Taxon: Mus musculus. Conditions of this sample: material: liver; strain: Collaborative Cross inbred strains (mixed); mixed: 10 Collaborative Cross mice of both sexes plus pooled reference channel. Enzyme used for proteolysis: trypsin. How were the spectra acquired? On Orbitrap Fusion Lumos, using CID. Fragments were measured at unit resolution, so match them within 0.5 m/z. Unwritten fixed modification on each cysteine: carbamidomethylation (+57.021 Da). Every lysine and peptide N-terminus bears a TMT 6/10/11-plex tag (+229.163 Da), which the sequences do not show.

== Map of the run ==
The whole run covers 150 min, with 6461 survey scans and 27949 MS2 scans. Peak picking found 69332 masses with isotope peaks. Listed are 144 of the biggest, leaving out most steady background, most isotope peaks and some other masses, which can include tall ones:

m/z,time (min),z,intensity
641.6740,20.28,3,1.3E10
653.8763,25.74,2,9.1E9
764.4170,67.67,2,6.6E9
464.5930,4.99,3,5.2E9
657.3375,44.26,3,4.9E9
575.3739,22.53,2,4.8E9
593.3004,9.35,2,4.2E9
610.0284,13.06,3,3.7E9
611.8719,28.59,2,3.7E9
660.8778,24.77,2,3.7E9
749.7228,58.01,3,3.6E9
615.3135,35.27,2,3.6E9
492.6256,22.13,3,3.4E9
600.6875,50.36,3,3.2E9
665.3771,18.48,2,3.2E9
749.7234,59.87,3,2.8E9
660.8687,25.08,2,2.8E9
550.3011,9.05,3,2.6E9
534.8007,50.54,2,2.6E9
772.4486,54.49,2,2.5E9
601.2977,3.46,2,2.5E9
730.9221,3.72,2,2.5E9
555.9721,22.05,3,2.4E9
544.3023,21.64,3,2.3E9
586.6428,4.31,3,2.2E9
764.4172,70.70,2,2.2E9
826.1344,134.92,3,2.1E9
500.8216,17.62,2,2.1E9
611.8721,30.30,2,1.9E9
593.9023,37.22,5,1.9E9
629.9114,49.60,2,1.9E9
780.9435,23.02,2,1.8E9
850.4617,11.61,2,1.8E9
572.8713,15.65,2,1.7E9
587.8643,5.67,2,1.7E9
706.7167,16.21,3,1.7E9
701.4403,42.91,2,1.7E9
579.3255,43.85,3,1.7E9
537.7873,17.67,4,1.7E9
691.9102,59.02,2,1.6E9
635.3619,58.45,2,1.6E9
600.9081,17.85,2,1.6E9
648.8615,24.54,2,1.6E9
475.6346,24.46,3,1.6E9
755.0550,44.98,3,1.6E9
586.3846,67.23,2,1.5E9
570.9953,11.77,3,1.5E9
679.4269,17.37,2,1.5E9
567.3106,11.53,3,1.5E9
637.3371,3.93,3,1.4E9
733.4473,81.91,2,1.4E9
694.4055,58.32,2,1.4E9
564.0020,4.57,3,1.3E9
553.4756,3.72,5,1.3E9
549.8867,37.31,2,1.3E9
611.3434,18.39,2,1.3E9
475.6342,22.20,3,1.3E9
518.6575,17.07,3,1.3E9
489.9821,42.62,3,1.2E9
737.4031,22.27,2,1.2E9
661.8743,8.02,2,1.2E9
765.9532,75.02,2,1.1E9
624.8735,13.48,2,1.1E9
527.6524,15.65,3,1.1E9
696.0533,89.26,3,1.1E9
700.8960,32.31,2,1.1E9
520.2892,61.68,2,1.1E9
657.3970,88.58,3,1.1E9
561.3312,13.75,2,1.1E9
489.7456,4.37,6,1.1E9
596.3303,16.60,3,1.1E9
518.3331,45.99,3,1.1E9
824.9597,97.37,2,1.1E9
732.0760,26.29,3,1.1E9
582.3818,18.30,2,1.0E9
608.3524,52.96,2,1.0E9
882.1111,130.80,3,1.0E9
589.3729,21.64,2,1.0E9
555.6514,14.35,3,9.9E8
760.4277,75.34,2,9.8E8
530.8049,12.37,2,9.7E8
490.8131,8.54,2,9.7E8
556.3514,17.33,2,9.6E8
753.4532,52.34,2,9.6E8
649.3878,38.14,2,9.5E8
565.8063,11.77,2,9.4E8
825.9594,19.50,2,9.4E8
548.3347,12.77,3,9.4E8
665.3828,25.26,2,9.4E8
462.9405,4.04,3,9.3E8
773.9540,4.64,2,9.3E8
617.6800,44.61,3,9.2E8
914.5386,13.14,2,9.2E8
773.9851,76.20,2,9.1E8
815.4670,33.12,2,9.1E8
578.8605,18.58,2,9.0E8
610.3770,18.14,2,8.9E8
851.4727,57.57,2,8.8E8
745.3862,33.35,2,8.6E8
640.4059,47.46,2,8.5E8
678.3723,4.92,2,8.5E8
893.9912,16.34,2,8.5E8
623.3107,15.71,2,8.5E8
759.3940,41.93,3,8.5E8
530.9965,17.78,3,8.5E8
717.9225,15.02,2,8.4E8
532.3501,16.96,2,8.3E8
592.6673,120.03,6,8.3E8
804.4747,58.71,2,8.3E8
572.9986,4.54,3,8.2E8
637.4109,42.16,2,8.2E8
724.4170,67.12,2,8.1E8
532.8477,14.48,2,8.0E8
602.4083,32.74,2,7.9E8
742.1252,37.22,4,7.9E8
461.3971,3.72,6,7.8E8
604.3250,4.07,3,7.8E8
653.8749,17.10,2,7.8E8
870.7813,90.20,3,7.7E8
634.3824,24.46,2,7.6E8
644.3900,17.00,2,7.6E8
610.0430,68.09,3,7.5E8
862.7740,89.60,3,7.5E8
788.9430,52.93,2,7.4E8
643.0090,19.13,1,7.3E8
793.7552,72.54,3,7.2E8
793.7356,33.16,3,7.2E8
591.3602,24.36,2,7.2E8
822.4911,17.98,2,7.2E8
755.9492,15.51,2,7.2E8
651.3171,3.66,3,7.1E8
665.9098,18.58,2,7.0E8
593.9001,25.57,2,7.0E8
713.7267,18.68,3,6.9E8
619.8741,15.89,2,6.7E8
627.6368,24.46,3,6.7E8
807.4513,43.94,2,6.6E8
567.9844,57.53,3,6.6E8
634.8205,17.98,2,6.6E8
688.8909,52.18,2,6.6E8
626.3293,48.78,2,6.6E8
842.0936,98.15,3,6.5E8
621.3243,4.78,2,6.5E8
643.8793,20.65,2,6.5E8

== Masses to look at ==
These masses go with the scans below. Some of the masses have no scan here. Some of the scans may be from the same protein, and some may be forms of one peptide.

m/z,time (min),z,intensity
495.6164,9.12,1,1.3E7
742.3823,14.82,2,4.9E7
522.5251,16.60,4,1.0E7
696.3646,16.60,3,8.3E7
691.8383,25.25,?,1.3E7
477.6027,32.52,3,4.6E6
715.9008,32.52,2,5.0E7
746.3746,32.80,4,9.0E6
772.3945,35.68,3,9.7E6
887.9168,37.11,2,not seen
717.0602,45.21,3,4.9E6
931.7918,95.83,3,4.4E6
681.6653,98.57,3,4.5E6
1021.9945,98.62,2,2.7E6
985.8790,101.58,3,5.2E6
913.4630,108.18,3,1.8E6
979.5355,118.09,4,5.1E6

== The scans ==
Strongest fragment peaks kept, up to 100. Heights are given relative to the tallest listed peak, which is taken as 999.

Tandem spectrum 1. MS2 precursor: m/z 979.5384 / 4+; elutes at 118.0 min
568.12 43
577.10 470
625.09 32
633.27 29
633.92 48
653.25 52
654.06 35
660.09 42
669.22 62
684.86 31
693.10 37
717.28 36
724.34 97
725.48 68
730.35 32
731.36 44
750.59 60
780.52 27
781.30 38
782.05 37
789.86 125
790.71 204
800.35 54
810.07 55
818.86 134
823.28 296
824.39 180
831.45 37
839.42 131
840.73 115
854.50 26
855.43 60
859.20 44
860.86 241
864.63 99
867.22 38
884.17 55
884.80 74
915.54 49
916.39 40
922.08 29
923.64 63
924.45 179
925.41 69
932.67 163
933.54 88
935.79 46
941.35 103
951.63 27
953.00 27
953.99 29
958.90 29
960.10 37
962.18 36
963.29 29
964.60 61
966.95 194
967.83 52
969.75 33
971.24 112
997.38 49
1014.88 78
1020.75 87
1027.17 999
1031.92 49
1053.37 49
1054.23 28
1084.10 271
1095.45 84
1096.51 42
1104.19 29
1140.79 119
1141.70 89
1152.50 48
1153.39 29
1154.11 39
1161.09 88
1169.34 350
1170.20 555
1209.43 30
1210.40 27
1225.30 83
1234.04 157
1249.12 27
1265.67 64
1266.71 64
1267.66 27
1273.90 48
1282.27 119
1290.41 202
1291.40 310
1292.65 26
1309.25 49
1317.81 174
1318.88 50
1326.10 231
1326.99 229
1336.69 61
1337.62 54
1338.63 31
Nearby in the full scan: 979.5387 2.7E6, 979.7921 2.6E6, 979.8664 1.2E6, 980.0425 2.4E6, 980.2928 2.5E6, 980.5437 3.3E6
Explained peaks:
b3 653.25
b4 724.34
b5 823.28
b5+i 824.39
y7 839.42
b6 924.45
b6+i 925.41
b16^2 932.67
y17^2 1084.10
b8 1095.45
b8+i 1096.51
y18^2 1140.79
b9 1152.50
b9+i 1153.39
y19^2 1169.34
y21^2 1290.41
y22^2 1326.10
b11 1336.69
b11+i 1337.62
First choice: YLFAVTGNGLANQGNNPEVQVDTSKPDILILR
Probability correct: 99%
Source protein: Glypican-4 (Gpc4, P51655)

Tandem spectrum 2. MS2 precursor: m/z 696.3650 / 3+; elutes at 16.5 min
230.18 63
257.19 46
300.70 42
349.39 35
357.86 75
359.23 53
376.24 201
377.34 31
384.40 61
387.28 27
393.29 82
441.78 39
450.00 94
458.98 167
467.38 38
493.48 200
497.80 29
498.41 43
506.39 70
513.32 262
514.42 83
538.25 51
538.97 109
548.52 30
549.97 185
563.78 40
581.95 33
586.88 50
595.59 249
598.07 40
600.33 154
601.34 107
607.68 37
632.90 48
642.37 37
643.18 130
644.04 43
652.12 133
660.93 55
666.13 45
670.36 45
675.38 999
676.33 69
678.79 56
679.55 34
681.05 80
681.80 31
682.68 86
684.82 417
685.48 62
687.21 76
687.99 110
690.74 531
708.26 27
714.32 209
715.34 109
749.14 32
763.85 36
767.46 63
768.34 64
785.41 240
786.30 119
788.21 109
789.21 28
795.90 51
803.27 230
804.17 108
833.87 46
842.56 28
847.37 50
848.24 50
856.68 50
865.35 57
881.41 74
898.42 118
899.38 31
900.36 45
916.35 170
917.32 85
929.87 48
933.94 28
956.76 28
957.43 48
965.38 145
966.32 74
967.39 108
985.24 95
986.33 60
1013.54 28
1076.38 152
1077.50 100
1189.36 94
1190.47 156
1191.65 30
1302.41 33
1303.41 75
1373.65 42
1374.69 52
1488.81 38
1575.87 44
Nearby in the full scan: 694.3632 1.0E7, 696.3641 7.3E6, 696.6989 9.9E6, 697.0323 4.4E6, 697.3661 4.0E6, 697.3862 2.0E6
Explained peaks:
y2^2 257.19
y1 376.24
y1+i 377.34
y5^2 393.29
b7^2 458.98
y7^2 506.39
y2 513.32
y2+i 514.42
b8^2 538.97
b9^2 595.59
y3 600.33
b10^2 652.12
y4 714.32
y4+i 715.34
y5-NH3 768.34
y5 785.41
y5+i 786.30
b13^2 788.21
b6 803.27
b6+i 804.17
y6 898.42
y6+i 899.38
b7 916.35
b7+i 917.32
b8 1076.38
b8+i 1077.50
b9 1189.36
b11 1373.65
First choice: PGGCSDICLLANSHK
Probability correct: 99%
Source protein: Prolow-density lipoprotein receptor-related protein 1 (Lrp1, Q91ZX7)

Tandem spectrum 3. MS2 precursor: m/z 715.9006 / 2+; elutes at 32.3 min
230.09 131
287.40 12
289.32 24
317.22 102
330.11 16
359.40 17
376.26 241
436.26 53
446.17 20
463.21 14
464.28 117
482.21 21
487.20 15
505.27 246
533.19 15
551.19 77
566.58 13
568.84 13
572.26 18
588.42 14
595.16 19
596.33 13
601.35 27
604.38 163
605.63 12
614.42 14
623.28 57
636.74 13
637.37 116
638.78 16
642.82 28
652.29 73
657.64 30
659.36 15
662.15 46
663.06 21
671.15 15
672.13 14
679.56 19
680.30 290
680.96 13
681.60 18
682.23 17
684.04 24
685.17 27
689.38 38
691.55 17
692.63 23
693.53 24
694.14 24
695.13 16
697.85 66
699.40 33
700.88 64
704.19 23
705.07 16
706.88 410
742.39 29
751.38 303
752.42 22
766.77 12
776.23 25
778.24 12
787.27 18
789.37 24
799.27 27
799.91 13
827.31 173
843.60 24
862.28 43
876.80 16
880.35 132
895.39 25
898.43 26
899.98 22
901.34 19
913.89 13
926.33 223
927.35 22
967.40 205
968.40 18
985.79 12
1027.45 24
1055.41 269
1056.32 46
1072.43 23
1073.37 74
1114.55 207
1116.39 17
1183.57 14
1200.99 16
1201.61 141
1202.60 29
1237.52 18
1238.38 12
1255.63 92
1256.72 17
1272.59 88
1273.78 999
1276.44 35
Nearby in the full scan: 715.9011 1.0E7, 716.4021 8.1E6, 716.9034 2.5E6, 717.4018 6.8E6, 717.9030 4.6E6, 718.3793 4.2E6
Explained peaks:
a1 289.32
b1 317.22
y1 376.26
a2 436.26
b2 464.28
y2 505.27
b3 551.19
y3 604.38
a4 652.29
b4-H2O 662.15
b4-H2O+i 663.06
b4 680.30
parent-H2O^2 706.88
y4 751.38
y4+i 752.42
b5 827.31
y5-H2O 862.28
y5 880.35
a6 898.43
b6 926.33
b6+i 927.35
y6 967.40
y6+i 968.40
a7 1027.45
b7 1055.41
b7+i 1056.32
y7 1114.55
First choice: SFSEFVEK
Probability correct: 99%
Source protein: Sulfotransferase 1E1 (Sult1e1, P49891)

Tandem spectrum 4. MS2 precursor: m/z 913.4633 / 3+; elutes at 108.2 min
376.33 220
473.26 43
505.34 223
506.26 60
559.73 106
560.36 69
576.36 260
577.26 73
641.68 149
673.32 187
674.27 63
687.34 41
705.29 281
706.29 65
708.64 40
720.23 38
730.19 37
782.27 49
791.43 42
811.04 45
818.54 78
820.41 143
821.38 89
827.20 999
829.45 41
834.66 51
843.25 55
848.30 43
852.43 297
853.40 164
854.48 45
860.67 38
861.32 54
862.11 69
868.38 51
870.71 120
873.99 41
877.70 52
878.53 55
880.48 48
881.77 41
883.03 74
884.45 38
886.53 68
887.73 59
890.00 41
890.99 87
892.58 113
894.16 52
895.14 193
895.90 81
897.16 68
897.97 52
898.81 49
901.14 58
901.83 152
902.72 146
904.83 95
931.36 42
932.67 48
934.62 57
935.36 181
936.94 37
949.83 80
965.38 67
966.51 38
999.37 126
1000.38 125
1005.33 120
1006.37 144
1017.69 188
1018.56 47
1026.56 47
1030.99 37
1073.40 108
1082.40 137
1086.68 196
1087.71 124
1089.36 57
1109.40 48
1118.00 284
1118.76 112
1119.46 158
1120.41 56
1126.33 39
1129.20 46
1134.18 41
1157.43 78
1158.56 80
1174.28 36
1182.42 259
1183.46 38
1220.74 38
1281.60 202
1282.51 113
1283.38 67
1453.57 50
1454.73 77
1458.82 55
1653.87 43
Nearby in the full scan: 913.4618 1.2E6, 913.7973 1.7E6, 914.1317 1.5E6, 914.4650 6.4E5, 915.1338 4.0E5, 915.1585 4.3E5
Explained peaks:
y1 376.33
b3 473.26
y2 505.34
y2+i 506.26
b9^2 559.73
b4 560.36
y3 576.36
y3+i 577.26
b10^2 641.68
b5 673.32
b5+i 674.27
y4-H2O 687.34
y4 705.29
y4+i 706.29
b13^2 791.43
y12^2 811.04
b6 820.41
b6+i 821.38
b14^2 827.20
y5 852.43
y5+i 853.40
b15^2 870.71
y14^2 931.36
y6 999.37
b17^2 1017.69
b18^2 1082.40
y7 1086.68
y7+i 1087.71
b19^2 1118.00
b20^2 1182.42
b10 1281.60
b10+i 1282.51
First choice: GGESIFGQLYGDQASFFEAEK
Probability correct: 99%
Source protein: Peptidyl-prolyl cis-trans isomerase-like 4 (Ppil4, Q9CXG3)

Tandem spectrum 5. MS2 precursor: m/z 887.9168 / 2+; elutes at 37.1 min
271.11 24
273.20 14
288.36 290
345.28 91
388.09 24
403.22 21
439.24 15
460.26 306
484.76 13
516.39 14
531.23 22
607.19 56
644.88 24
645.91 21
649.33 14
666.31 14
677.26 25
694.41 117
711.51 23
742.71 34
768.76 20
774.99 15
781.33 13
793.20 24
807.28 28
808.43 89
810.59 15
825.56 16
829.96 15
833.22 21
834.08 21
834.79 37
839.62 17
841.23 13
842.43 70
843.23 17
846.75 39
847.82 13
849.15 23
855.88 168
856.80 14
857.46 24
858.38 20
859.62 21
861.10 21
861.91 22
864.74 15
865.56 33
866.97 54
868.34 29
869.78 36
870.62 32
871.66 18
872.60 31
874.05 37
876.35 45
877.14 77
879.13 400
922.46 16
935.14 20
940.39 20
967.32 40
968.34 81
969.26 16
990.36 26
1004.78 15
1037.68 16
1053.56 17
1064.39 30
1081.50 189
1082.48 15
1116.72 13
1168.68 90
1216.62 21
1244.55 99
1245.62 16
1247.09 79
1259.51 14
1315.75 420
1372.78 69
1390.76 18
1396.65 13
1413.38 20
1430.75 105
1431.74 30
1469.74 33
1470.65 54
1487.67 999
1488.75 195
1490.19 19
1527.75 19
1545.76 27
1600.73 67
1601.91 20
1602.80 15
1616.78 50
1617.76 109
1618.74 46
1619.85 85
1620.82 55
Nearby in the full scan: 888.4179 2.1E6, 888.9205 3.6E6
Explained peaks:
y2 288.36
b1 345.28
y3 403.22
b2 460.26
y4 531.23
b3 607.19
y5 or b4 694.41
b5 808.43
parent-H2O^2 879.13
b6 968.34
b6+i 969.26
y8 or b7 1081.50
y9 1168.68
a8 1216.62
b8 1244.55
b8+i 1245.62
y10 1315.75
b9 1372.78
y11 1430.75
y11+i 1431.74
b10-H2O 1469.74
b10-NH3 1470.65
b10 1487.67
b10+i 1488.75
b11 1600.73
b11+i 1601.91
First choice: DDFSNCLYQDLR
Probability correct: 99%
Source protein: Ectonucleotide pyrophosphatase/phosphodiesterase family member 1 (Enpp1, P06802)

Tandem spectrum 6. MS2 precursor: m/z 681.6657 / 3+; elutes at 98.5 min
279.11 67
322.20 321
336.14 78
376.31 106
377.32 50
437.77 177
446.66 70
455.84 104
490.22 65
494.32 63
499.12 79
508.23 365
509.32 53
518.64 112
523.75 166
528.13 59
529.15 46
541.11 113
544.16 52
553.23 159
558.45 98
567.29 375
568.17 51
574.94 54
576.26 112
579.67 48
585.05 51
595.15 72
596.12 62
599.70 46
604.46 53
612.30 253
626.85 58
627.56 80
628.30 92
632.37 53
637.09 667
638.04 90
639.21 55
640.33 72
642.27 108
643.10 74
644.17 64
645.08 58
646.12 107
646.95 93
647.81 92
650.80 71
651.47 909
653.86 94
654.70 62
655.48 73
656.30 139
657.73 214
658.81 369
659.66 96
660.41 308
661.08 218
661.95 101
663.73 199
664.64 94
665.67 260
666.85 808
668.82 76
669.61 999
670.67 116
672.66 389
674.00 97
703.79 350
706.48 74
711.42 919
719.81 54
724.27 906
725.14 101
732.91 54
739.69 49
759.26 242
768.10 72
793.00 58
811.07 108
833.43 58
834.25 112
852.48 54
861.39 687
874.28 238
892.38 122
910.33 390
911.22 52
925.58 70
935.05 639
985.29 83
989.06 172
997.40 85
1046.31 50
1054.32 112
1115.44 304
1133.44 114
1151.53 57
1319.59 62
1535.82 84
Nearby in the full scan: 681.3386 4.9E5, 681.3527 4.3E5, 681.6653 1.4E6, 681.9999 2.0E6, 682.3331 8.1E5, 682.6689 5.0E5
Explained peaks:
y2 322.20
b6^2 437.77
y6^2 455.84
y7^2 499.12
y3 508.23
y3+i 509.32
y8-H2O^2 518.64
b8^2 523.75
b9-H2O^2 558.45
b9^2 567.29
y9-H2O^2 576.26
b4 612.30
y4 637.09
y4+i 638.04
b10-H2O^2 651.47
y10-H2O^2 657.73
b10^2 660.41
y10^2 666.85
b11^2 703.79
b5 711.42
y5 724.27
y5+i 725.14
b12-H2O^2 759.26
b13-H2O^2 852.48
b13^2 861.39
y6-H2O 892.38
y6 910.33
y6+i 911.22
b14^2 935.05
y7 997.40
y8 1054.32
b9 1133.44
b10 1319.59
First choice: PDVAVYDGSWSEWFR
Probability correct: 99%
Source protein: Thiosulfate sulfurtransferase (Tst, P52196)

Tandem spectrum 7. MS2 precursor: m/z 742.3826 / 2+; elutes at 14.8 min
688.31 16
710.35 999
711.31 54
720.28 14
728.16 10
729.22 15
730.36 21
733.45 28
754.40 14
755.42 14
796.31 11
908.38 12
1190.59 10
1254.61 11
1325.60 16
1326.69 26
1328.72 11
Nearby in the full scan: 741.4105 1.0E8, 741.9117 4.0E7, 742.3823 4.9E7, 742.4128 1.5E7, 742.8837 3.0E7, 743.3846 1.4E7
Explained peaks:
parent-H2O^2 733.45
b6 908.38
First choice: PM[Oxidation]TLGYWNTR
Probability correct: 60%
Source protein: Glutathione S-transferase Mu 3 (Gstm3, P19639), if the peptide is right

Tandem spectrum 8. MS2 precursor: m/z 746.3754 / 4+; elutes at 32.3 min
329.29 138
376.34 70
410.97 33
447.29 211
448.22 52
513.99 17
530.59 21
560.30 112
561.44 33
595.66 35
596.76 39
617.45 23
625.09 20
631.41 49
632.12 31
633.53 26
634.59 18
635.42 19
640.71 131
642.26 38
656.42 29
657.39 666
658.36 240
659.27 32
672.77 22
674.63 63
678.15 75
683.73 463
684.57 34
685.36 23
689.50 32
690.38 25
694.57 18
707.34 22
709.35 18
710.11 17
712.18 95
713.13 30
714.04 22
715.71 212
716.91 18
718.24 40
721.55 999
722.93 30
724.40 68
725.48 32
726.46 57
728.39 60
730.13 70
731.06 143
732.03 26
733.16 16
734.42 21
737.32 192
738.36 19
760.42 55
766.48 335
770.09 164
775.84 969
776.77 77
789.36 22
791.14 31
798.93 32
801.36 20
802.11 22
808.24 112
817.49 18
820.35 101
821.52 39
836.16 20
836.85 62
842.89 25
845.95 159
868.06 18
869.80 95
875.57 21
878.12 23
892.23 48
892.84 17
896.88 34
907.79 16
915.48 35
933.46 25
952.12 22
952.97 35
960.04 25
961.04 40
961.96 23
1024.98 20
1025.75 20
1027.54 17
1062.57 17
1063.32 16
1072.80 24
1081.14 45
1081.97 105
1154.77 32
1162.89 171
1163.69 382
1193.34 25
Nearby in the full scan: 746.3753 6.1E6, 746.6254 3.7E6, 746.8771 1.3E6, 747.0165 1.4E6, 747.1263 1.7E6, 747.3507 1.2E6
Explained peaks:
y1 376.34
y2 447.29
y2+i 448.22
y4-H2O 657.39
b10^2 683.73
y20^2 1162.89
First choice: NSINEM[Oxidation]ESESQAASVTSSLPMPAK
Probability correct: 40%
Source protein: NHS-like protein 1 (Nhsl1, Q8CAF4), if the peptide is right

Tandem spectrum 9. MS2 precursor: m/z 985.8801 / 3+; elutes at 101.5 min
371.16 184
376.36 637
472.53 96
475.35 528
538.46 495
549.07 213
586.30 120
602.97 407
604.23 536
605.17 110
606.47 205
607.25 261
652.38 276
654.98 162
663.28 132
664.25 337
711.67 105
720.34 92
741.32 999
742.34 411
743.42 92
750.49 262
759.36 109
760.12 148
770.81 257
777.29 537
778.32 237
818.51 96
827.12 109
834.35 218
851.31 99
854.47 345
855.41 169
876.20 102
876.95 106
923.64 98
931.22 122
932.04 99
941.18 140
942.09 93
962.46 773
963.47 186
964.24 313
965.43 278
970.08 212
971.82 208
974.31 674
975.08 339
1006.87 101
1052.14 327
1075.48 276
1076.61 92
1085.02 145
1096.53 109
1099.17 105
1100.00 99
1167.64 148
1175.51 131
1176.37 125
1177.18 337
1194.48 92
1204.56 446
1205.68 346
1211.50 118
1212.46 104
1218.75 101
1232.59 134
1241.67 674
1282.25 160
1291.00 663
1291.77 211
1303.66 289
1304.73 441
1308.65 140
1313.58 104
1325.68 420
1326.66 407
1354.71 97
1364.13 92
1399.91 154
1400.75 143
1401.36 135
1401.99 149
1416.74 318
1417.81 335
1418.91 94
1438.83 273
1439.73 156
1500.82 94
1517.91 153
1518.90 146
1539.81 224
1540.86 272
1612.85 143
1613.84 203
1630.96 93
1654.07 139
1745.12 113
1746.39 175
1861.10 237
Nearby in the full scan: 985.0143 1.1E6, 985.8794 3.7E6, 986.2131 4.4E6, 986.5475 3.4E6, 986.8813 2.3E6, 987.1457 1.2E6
Explained peaks:
y4^2 371.16
y1 376.36
y2 475.35
y3-H2O 586.30
b9^2 602.97
y3 604.23
y3+i 605.17
y8^2 606.47
b3 607.25
y9^2 663.28
b4 664.25
y4 741.32
y4+i 742.34
b12-H2O^2 750.49
b5-H2O or b12^2 759.36
b5 777.29
b5+i 778.32
y12^2 or y20^3 827.12
b6 834.35
y5 854.47
y5+i 855.41
y13^2 876.95
y14^2 941.18
b7 962.46
b7+i 963.47
b8 1075.48
b8+i 1076.61
y7 1096.53
b18-H2O^2 1099.17
b19-H2O^2 1167.64
b9 1204.56
b9+i 1205.68
y8 1211.50
y8+i 1212.46
b21^2 1291.00
b10 1303.66
y9-NH3 1308.65
y9 1325.68
y9+i 1326.66
b11 1416.74
b11+i 1417.81
y10 1438.83
y10+i 1439.73
b12 1517.91
b12+i 1518.90
y11 1539.81
b13-H2O 1612.85
b13 1630.96
First choice: TFEGLGQLEVLTLNDNQIHEVK
Probability correct: 99%
Source protein: Insulin-like growth factor-binding protein complex acid labile subunit (Igfals, P70389)

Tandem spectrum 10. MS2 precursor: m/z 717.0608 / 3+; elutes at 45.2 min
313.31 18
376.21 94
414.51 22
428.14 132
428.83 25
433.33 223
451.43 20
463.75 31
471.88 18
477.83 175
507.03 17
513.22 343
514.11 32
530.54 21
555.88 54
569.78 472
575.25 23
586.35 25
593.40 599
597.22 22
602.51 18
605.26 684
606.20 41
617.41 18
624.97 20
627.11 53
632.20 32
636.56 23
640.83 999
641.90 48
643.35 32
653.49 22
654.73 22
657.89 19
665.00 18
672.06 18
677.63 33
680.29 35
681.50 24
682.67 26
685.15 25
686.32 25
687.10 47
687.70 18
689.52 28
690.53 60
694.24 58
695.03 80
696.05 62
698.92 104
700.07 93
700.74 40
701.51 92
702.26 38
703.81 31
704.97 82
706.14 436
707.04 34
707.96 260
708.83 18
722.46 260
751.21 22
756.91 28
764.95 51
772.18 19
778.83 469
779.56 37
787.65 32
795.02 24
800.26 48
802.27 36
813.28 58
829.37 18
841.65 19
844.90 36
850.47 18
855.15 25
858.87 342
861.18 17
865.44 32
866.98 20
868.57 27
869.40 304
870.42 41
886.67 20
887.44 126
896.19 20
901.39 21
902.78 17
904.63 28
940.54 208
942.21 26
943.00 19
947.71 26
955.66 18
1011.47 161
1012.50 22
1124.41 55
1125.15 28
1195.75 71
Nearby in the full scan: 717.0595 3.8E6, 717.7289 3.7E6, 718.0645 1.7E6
Explained peaks:
y1 376.21
b6^2 428.14
y2 433.33
b7^2 477.83
b8^2 513.22
b9^2 569.78
y3 593.40
b10^2 605.26
b11^2 640.83
y4 706.14
y4+i 707.04
b12^2 722.46
b13^2 778.83
b14^2 858.87
y5 869.40
y5+i 870.42
b15^2 887.44
y6 940.54
y7 1011.47
y7+i 1012.50
y9 1195.75
First choice: GVTACHVALAAYLCGK
Probability correct: 99%
Source protein: Thiosulfate sulfurtransferase (Tst, P52196)

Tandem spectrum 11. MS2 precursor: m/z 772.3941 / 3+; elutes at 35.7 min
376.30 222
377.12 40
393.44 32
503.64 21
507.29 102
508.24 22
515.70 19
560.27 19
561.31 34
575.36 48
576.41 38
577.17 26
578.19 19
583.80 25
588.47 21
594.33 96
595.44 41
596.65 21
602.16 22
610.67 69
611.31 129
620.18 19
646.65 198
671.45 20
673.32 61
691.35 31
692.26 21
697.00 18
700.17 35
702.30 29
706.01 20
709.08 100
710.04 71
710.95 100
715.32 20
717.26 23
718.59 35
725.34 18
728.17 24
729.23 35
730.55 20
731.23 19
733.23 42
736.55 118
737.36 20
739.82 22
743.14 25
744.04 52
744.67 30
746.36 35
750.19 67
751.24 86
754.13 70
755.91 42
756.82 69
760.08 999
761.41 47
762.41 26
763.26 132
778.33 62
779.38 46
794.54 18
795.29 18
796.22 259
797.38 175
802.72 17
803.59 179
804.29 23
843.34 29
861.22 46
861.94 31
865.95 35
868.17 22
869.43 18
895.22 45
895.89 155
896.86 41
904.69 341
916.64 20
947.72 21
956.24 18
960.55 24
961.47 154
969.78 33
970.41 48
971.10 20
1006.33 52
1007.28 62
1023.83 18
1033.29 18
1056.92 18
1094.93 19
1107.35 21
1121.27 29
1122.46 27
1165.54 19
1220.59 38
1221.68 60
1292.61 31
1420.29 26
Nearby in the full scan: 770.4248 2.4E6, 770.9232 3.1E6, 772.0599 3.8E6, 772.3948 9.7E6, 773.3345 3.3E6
Explained peaks:
y1 376.30
y1+i 377.12
y2 507.29
y2+i 508.24
y3 594.33
y3+i 595.44
b9^2 646.65
y4-H2O 691.35
y4 709.08
b4 729.23
y11^2 736.55
b11^2 760.08
y5 796.22
b12^2 803.59
b5 843.34
b14^2 904.69
b8 1220.59
First choice: EELQNYDVAQVSDSMK selected as M+1
Probability correct: 98%
Source protein: Protein ecdysoneless homolog (Ecd, Q9CS74)

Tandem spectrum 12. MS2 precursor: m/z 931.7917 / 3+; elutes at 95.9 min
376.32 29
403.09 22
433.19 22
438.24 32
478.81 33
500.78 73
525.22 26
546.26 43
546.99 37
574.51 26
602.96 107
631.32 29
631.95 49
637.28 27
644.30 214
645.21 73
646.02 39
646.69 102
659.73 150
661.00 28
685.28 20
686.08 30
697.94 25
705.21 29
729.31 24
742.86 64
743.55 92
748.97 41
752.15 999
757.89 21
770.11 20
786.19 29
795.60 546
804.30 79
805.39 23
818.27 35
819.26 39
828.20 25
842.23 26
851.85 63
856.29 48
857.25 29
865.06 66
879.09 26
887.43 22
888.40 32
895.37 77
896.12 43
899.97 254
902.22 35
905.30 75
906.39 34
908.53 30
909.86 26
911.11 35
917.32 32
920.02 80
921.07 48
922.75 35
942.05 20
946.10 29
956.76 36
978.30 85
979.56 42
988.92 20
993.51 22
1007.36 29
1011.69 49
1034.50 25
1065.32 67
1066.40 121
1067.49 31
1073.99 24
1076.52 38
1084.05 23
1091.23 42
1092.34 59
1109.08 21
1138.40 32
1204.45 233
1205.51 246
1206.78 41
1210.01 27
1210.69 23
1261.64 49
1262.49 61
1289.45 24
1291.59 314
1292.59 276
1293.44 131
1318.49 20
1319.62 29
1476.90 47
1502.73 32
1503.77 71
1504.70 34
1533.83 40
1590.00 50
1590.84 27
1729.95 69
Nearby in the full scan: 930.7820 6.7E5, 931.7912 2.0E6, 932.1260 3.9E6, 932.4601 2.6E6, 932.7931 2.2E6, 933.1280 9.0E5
Explained peaks:
y2 433.19
b7^2 602.96
y4 644.30
y4+i 645.21
b8^2 646.69
y10^2 659.73
b3 705.21
y12^2 752.15
y13^2 795.60
y5 804.30
y5+i 805.39
b4 818.27
y14^2 851.85
y6 905.30
y6+i 906.39
y15^2 908.53
b5 978.30
y7 1065.32
b16-H2O^2 1066.40
b7 1204.45
y9 1261.64
b8 1291.59
b8+i 1292.59
y10 1318.49
y12 1502.73
First choice: CEWLCLLSPSGPVCTCPNGK
Probability correct: 99%
Source protein: Prolow-density lipoprotein receptor-related protein 1 (Lrp1, Q91ZX7)

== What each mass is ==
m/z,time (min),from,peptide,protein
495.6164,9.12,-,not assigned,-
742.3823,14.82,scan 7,PM[Oxidation]TLGYWNTR (uncertain),"Gstm3, if the peptide is right"
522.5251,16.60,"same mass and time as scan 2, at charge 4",PGGCSDICLLANSHK,Lrp1
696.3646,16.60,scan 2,PGGCSDICLLANSHK,Lrp1
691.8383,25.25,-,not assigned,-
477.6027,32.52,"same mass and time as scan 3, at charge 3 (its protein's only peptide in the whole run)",SFSEFVEK,Sult1e1 (rests on one peptide)
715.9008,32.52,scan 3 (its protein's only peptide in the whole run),SFSEFVEK,Sult1e1 (rests on one peptide)
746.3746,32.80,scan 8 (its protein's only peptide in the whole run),NSINEM[Oxidation]ESESQAASVTSSLPMPAK (only a guess),"Nhsl1, if the peptide is right (rests on one peptide)"
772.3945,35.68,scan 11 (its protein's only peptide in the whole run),EELQNYDVAQVSDSMK selected as M+1,Ecd (rests on one peptide)
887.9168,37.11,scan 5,DDFSNCLYQDLR,Enpp1
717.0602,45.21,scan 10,GVTACHVALAAYLCGK,Tst
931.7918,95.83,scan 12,CEWLCLLSPSGPVCTCPNGK,Lrp1
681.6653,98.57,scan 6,PDVAVYDGSWSEWFR,Tst
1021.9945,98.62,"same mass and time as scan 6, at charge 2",PDVAVYDGSWSEWFR,Tst
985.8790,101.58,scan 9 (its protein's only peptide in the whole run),TFEGLGQLEVLTLNDNQIHEVK,Igfals (rests on one peptide)
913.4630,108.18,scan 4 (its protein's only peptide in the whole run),GGESIFGQLYGDQASFFEAEK,Ppil4 (rests on one peptide)
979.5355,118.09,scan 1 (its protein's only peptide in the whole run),YLFAVTGNGLANQGNNPEVQVDTSKPDILILR,Gpc4 (rests on one peptide)

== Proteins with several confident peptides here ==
- Scans 2 and 12: 2 peptides of Prolow-density lipoprotein receptor-related protein 1 (Lrp1, Q91ZX7). These scans cover residues 487-501 and 4157-4176 of its 4545 residues.
- Scans 6 and 10: 2 peptides of Thiosulfate sulfurtransferase (Tst, P52196). These scans cover residues 251-281 of its 297 residues.